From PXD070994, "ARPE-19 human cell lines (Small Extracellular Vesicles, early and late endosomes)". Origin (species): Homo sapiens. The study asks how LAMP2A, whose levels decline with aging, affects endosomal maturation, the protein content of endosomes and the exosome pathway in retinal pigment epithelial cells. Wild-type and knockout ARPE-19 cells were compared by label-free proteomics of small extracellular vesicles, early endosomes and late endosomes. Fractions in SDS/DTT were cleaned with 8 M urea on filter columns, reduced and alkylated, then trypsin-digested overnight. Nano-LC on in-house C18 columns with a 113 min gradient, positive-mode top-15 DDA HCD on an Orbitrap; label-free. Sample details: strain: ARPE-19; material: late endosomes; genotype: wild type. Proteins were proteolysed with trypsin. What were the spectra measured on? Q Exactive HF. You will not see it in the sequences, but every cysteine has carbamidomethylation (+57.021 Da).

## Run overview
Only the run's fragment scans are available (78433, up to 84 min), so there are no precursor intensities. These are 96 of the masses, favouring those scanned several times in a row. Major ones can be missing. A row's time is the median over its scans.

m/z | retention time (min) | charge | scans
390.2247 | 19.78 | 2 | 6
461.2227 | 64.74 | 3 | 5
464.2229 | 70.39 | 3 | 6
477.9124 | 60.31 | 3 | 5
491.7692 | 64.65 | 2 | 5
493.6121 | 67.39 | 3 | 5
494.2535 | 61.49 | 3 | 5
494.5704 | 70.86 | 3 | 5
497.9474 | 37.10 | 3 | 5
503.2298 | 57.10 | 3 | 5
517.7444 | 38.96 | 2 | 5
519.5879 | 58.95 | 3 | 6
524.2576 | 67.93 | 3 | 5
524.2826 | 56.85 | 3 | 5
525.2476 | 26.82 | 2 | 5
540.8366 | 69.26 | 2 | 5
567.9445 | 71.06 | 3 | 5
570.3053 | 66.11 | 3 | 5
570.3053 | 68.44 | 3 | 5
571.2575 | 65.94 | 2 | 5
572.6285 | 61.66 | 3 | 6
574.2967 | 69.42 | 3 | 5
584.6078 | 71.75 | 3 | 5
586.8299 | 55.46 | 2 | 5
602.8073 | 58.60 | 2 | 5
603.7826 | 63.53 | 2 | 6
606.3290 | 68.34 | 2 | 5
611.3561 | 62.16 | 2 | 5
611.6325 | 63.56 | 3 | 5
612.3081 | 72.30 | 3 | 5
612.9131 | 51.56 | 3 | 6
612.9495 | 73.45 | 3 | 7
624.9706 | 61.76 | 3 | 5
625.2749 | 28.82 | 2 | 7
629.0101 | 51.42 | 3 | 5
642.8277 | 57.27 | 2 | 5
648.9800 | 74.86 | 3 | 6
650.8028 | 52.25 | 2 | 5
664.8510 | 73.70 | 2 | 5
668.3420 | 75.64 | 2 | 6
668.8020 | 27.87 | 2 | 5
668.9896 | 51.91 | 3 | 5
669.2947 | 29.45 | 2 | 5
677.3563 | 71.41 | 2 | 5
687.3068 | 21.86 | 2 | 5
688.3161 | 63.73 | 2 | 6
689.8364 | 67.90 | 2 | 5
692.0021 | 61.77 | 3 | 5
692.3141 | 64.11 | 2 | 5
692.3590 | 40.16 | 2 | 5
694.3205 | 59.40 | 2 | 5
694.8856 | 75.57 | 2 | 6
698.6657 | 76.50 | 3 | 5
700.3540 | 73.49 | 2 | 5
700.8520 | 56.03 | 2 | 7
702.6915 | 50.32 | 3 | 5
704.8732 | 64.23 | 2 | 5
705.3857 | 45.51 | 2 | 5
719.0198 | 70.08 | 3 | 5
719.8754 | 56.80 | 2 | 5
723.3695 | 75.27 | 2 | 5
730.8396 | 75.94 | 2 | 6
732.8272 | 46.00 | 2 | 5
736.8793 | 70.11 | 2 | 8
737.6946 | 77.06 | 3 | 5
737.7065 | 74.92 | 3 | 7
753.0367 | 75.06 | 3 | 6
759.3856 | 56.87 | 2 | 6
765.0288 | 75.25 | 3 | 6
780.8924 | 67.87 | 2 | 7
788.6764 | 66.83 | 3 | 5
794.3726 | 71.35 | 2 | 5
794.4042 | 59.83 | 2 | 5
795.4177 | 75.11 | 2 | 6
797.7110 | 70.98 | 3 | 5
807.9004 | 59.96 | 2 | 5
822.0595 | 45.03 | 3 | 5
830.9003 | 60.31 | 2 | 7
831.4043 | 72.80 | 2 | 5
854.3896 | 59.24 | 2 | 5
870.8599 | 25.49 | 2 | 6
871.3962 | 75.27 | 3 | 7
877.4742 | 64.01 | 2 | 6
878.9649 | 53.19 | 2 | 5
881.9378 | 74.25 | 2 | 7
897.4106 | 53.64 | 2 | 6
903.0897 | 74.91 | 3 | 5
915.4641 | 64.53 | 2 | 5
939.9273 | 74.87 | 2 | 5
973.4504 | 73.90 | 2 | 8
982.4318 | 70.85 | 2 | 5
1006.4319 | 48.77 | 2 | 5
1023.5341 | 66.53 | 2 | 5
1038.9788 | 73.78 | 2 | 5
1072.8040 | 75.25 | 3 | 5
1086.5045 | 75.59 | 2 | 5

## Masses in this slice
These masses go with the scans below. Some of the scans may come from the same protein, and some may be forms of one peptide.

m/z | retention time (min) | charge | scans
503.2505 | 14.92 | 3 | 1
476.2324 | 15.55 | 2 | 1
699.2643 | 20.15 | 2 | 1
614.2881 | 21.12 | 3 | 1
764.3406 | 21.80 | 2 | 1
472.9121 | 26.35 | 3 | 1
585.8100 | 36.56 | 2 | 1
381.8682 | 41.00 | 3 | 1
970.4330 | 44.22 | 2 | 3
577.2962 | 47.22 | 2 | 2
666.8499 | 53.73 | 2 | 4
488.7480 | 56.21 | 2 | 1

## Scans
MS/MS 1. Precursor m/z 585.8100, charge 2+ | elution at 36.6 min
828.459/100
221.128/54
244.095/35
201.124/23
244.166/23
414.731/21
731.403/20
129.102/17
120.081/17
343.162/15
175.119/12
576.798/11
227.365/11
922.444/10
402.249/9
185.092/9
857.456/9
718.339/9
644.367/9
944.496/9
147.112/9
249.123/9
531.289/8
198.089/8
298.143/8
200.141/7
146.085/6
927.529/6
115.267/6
Interpreted peaks: 175.12 (y(1)), 185.09 (int(PS)), 201.12 (int(SL)), 244.10 (b(2)), 343.16 (b(3)), 402.25 (y(4)), 414.73 (y(8)++), 531.29 (y(5)), 576.80 (precursor-H2O++), 644.37 (y(6)), 731.40 (y(7)), 828.46 (y(8)), 927.53 (y(9))
Likeliest peptide: QDVPSLEGAVR
Reliability: confident, 99%
Other possibilities: n/a
Protein: GDP-fucose protein O-fucosyltransferase 2 (POFUT2, Q9Y2G5)

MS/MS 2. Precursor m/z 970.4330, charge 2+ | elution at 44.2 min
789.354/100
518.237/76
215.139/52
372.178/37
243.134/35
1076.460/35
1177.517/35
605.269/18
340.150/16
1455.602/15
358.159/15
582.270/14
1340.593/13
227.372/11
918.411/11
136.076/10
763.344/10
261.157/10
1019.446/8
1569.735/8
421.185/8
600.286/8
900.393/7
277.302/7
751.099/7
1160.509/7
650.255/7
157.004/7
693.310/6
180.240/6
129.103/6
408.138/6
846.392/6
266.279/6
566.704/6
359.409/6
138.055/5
Interpreted peaks: 129.10 (y(1)-H2O), 136.08 (immonium Y), 215.14 (a(2)), 243.13 (b(2)), 261.16 (y(2)), 340.15 (int(EID-H2O)), 358.16 (int(EID)), 372.18 (b(3)), 421.19 (y(3)), 518.24 (y(4)), 582.27 (b(5)-H2O), 600.29 (b(5)), 605.27 (y(5)), 763.34 (b(6)), 789.35 (y(7)), 846.39 (b(7)-H2O), 900.39 (y(8)-H2O), 918.41 (y(8)), 1019.45 (y(9)), 1076.46 (y(10)), 1177.52 (y(11)), 1340.59 (y(12)), 1455.60 (y(13))
Likeliest peptide: EIEIDYTGTEPSSPCNK
Reliability: confident, 99%
Other possibilities: n/a
Protein: Cell cycle control protein 50A (TMEM30A, Q9NV96)

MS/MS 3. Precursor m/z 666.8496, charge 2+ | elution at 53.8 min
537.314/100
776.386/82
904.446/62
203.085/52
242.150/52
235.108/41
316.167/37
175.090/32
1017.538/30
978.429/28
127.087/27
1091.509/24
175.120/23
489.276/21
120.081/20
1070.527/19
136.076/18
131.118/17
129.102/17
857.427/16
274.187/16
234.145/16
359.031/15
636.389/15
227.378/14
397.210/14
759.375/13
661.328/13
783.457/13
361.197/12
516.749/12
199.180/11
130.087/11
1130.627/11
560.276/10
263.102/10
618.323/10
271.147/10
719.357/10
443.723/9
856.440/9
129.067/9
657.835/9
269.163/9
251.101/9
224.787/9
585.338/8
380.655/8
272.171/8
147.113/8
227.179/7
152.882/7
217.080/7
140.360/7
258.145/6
Interpreted peaks: 175.09 (a(2)), 175.12 (y(1)), 203.09 (b(2)), 316.17 (b(3)), 443.72 (y(8)-H2O++), 489.28 (y(4)), 618.32 (y(5)), 657.84 (precursor-H2O++), 719.36 (y(6)), 759.38 (y(7)-NH3), 776.39 (y(7)), 904.45 (y(8)), 1017.54 (y(9)), 1130.63 (y(10))
Likeliest peptide: AMLLQGTESLNR
Reliability: confident, 99%
Other possibilities: n/a
Protein: Vesicle transport through interaction with t-SNAREs homolog 1B (VTI1B, Q9UEU0)

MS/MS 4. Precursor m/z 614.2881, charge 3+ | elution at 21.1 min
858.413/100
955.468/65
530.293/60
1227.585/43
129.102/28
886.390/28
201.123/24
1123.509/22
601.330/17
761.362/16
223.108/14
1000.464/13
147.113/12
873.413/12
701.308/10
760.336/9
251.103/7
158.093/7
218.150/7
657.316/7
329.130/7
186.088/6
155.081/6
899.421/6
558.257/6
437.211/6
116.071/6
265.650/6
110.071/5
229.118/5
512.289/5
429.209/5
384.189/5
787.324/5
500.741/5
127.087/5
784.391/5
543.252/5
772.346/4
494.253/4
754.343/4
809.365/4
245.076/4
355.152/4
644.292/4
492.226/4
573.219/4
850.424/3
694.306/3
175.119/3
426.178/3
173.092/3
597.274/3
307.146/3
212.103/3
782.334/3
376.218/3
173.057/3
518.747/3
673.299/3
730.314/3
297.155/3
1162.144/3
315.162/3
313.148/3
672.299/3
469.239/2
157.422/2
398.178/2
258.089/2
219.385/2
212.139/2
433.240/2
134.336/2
Interpreted peaks: 127.09 (int(GP-CO)), 129.10 (y(1)-H2O), 147.11 (y(1)), 155.08 (int(GP)), 158.09 (a(2)), 173.06 (int(DG)), 173.09 (int(TA)), 186.09 (b(2)), 201.12 (y(2)-NH3), 212.10 (int(GGP)), 218.15 (y(2)), 229.12 (int(EV)), 245.08 (int(DE)), 258.09 (int(PC)), 265.65 (y(6)++), 297.16 (b(3)-NH3), 313.15 (int(PGGT)), 329.13 (int(PCA)), 376.22 (y(4)), 384.19 (int(PGGTA)), 426.18 (int(PPCA)), 429.21 (b(4)), 433.24 (y(5)), 492.23 (b(10)++), 530.29 (y(6)), 558.26 (b(5)), 601.33 (y(7)), 657.32 (b(6)), 754.34 (b(7)-H2O), 761.36 (y(8)), 772.35 (b(7)), 858.41 (y(9)), 886.39 (b(9)), 955.47 (y(10))
Likeliest peptide: NAKDEVDGGPPCAPGGTAK
Reliability: confident, 99%
Other possibilities: n/a
Protein: Cell cycle control protein 50A (TMEM30A, Q9NV96)

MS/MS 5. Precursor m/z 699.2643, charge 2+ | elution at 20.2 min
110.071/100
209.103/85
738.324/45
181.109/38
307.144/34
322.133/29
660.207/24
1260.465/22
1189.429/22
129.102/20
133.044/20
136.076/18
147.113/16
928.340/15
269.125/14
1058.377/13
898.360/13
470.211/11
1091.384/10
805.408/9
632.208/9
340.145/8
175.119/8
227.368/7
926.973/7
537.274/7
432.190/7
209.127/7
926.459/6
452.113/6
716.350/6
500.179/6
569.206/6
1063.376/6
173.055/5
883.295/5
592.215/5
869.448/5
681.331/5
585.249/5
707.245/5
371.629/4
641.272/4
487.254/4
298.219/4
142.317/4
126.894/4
Interpreted peaks: 110.07 (immonium H), 129.10 (y(1)-H2O), 133.04 (immonium C(cam)), 136.08 (immonium Y), 147.11 (y(1)), 181.11 (a(2)), 209.10 (b(2)), 269.13 (int(PGN)), 307.14 (y(2)), 322.13 (b(3)-H2O), 340.15 (b(3)), 432.19 (int(PGNY)), 452.11 (int(MCC)), 470.21 (y(3)), 500.18 (b(4)), 592.22 (int(PGNYC)), 632.21 (a(5)), 641.27 (y(5)), 660.21 (b(5)), 738.32 (y(6)), 898.36 (y(7)), 1058.38 (y(8)), 1091.38 (b(9)), 1189.43 (y(9)), 1260.47 (y(10))
Likeliest peptide: HAMCCPGNYCK
Reliability: confident, 99%
Other possibilities: n/a
Protein: Dickkopf-related protein 1 (DKK1, O94907)

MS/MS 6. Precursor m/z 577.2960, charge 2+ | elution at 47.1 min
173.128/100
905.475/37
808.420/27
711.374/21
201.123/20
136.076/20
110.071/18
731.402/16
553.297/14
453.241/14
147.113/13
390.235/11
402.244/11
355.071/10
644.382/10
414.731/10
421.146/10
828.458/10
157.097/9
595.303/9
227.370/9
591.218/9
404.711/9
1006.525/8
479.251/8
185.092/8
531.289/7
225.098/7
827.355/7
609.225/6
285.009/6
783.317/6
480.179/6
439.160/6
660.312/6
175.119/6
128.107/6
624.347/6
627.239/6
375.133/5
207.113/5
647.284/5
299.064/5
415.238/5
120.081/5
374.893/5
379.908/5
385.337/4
Relative to scan 1, this peptide measures about 17.03 Da lighter. Shared peaks include scan 1's y(1), y(4), y(5), y(6), y(7), y(8) and y(8)++.
Interpreted peaks: 175.12 (y(1)), 402.24 (y(4)), 414.73 (y(8)++), 531.29 (y(5)), 644.38 (y(6)), 731.40 (y(7)), 828.46 (y(8))
Likeliest peptide: (-17.03)-QDVPSLEGAVR
Reliability: probable, 90%
Other possibilities: n/a
Protein: GDP-fucose protein O-fucosyltransferase 2 (POFUT2, Q9Y2G5)

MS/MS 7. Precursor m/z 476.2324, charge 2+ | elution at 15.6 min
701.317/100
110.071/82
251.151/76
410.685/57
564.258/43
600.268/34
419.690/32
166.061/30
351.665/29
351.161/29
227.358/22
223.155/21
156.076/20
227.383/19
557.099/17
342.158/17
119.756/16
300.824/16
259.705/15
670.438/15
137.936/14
Interpreted peaks: 110.07 (immonium H), 156.08 (y(1)), 223.16 (a(2)), 251.15 (b(2)), 342.16 (y(5)-H2O++), 351.16 (y(5)++), 410.69 (y(6)-H2O++), 419.69 (y(6)++), 600.27 (y(4)), 701.32 (y(5))
Likeliest peptide: LHTCQRH
Reliability: confident, 98%
Other possibilities: n/a
Protein: Dickkopf-related protein 1 (DKK1, O94907)

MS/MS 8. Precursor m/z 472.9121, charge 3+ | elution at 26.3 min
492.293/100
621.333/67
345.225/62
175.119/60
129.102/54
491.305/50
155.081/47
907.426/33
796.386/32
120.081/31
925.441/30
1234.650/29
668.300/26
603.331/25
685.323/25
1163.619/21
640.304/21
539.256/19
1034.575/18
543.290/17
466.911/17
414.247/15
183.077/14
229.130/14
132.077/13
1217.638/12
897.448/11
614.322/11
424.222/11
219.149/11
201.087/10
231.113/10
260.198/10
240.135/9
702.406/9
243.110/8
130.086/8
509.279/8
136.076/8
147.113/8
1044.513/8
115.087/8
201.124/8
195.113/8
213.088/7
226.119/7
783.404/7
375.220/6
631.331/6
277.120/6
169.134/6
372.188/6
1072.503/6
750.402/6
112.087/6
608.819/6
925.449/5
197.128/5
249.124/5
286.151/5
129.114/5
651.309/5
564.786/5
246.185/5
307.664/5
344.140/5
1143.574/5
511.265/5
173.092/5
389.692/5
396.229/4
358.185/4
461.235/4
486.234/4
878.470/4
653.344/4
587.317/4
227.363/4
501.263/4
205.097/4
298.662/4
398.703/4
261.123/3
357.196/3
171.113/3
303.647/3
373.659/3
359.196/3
Interpreted peaks: 112.09 (immonium R-NH3), 120.08 (immonium F), 129.11 (immonium R), 155.08 (a(2)), 171.11 (int(VA)), 173.09 (int(AE-CO)), 175.12 (y(1)), 183.08 (b(2)), 201.09 (int(AE)), 226.12 (a(3)), 229.13 (y(2)-NH3), 249.12 (int(EF-CO)), 261.12 (b(5)-H2O++), 277.12 (int(EF)), 286.15 (int(ER)), 345.23 (y(3)), 375.22 (y(6)++), 389.69 (b(7)-H2O++), 398.70 (b(7)++), 414.25 (int(REK)), 466.91 (precursor-H2O+++), 486.23 (int(AERE)), 492.29 (y(4)), 509.28 (y(8)-NH3++), 511.27 (a(5)), 539.26 (b(5)), 543.29 (int(EREK)), 603.33 (y(5)-H2O), 608.82 (y(10)-H2O++), 621.33 (y(5)), 640.30 (a(6)), 653.34 (y(11)++), 668.30 (b(6)), 796.39 (b(7)), 878.47 (y(7)), 897.45 (a(8)), 907.43 (b(8)-H2O), 925.44 (b(8)), 1034.58 (y(8)), 1044.51 (a(9)), 1072.50 (b(9)), 1163.62 (y(9)), 1217.64 (y(10)-NH3), 1234.65 (y(10))
Likeliest peptide: (-17.03)-QAAEREKEFVAR
Reliability: confident, 99%
Other possibilities: n/a
Protein: Syntaxin-7 (STX7, O15400)

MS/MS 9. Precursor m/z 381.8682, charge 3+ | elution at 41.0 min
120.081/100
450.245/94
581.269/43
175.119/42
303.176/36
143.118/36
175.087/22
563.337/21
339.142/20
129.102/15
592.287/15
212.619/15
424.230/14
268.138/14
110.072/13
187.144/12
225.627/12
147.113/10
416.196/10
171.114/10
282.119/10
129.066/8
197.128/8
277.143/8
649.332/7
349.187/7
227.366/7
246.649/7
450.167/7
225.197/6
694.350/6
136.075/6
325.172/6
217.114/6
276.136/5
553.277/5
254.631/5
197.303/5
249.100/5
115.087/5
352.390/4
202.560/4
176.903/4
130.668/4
Interpreted peaks: 110.07 (immonium H), 120.08 (immonium F), 143.12 (int(GL-CO)), 171.11 (int(GL)), 175.12 (y(1)), 217.11 (y(3)-NH3++), 225.63 (y(3)++), 276.14 (int(FQ)), 282.12 (b(3)), 303.18 (y(2)), 339.14 (b(4)), 450.25 (y(3)), 581.27 (b(6)), 694.35 (b(7))
Likeliest peptide: GSHGLEIFQR
Reliability: confident, 99%
Other possibilities: n/a
Protein: Dickkopf-related protein 1 (DKK1, O94907) (or a close relative)

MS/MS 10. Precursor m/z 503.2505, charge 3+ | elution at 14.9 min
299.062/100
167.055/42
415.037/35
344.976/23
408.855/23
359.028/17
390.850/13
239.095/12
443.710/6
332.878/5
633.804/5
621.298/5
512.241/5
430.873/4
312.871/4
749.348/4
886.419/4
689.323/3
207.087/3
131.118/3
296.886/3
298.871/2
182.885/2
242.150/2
Interpreted peaks: 242.15 (b(2)), 443.71 (y(8)++), 512.24 (y(9)++), 621.30 (y(6)), 633.80 (y(11)++), 689.32 (y(12)-NH3++), 749.35 (y(7)), 886.42 (y(8))
Likeliest peptide: IQKDHHQASNSSR
Reliability: probable, 90%
Other possibilities: n/a
Protein: Dickkopf-related protein 1 (DKK1, O94907)

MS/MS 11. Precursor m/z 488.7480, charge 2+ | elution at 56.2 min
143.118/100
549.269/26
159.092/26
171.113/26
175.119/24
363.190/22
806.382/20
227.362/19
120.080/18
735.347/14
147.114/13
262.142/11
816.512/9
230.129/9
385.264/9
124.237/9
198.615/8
Interpreted peaks: 143.12 (a(2)), 147.11 (y(1)), 159.09 (immonium W), 171.11 (b(2)), 262.14 (y(2)), 363.19 (y(3)), 549.27 (y(4)), 735.35 (y(5)), 806.38 (y(6))
Likeliest peptide: GIAWWTDK
Reliability: confident, 99%
Other possibilities: n/a
Protein: Cell cycle control protein 50A (TMEM30A, Q9NV96)

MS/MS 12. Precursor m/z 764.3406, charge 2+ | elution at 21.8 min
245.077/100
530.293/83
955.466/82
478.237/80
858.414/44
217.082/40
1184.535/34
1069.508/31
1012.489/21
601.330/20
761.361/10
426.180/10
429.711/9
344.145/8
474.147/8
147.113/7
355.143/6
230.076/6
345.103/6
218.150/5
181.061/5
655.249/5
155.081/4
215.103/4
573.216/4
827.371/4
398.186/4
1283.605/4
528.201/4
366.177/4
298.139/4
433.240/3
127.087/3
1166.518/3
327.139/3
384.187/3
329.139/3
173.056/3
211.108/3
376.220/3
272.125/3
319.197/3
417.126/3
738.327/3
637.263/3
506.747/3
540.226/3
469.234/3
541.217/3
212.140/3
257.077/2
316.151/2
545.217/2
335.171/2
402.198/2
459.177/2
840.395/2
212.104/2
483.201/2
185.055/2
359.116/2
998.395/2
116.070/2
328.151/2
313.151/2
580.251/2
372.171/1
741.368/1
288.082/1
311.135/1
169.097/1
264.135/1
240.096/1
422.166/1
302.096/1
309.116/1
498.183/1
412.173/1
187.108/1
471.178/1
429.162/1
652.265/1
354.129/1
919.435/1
Relative to scan 4, the neutral mass is about 313.18 Da lighter. Recurring here: that scan's y(2), y(4), y(5), y(6), y(7), y(8), y(9) and y(10). Moved by the same mass: that scan's b(5) to 245.08 (b(2) here), b(6) to 344.15 (b(3) here), b(7) to 459.18 (b(4) here), b(9) to 573.22 (b(6) here).
Interpreted peaks: 127.09 (int(GP-CO)), 147.11 (y(1)), 155.08 (int(GP)), 169.10 (int(AP)), 173.06 (int(DG)), 187.11 (int(VD-CO)), 212.10 (int(GGP)), 215.10 (int(VD)), 217.08 (a(2)), 218.15 (y(2)), 230.08 (int(DGG)), 245.08 (b(2)), 272.13 (int(VDG)), 313.15 (int(PGGT)), 316.15 (a(3)), 319.20 (y(3)), 344.15 (b(3)), 355.14 (int(PPC)), 376.22 (y(4)), 384.19 (int(PGGTA)), 426.18 (int(PPCA)), 429.71 (y(9)++), 433.24 (y(5)), 459.18 (b(4)), 469.23 (y(10)-H2O++), 478.24 (y(10)++), 483.20 (int(PCAPG)), 498.18 (b(5)-H2O), 506.75 (y(11)++), 530.29 (y(6)), 540.23 (int(PCAPGG)), 545.22 (a(6)), 573.22 (b(6)), 580.25 (int(PPCAPG)), 601.33 (y(7)), 761.36 (y(8)), 840.40 (y(9)-H2O), 858.41 (y(9)), 955.47 (y(10)), 998.40 (b(10)), 1012.49 (y(11)), 1069.51 (y(12)), 1166.52 (y(13)-H2O), 1184.54 (y(13)), 1283.61 (y(14))
Likeliest peptide: DEVDGGPPCAPGGTAK
Reliability: confident, 99%
Other possibilities: n/a
Protein: Cell cycle control protein 50A (TMEM30A, Q9NV96)

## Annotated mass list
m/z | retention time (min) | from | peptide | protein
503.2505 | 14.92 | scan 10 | IQKDHHQASNSSR | DKK1
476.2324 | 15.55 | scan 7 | LHTCQRH | DKK1
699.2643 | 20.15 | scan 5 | HAMCCPGNYCK | DKK1
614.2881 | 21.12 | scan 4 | NAKDEVDGGPPCAPGGTAK | TMEM30A
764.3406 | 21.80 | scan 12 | DEVDGGPPCAPGGTAK | TMEM30A
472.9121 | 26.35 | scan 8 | (-17.03)-QAAEREKEFVAR | STX7
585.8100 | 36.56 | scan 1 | QDVPSLEGAVR | POFUT2
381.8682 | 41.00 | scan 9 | GSHGLEIFQR | DKK1 (or a close relative)
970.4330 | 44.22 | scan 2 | EIEIDYTGTEPSSPCNK | TMEM30A
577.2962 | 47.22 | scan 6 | (-17.03)-QDVPSLEGAVR | POFUT2
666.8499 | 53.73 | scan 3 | AMLLQGTESLNR | VTI1B
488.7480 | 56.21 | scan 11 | GIAWWTDK | TMEM30A

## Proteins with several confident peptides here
- Scans 2, 4, 11 and 12: 4 peptides of Cell cycle control protein 50A (TMEM30A, Q9NV96). These scans cover residues 6-24, 77-93 and 203-210 of its 361 residues.
- Scans 5, 7, 9 and 10: 4 peptides of Dickkopf-related protein 1 (DKK1, O94907). These scans cover residues 124-134, 227-236 and 247-266 of its 266 residues. 1 of the peptides could also come from a close relative.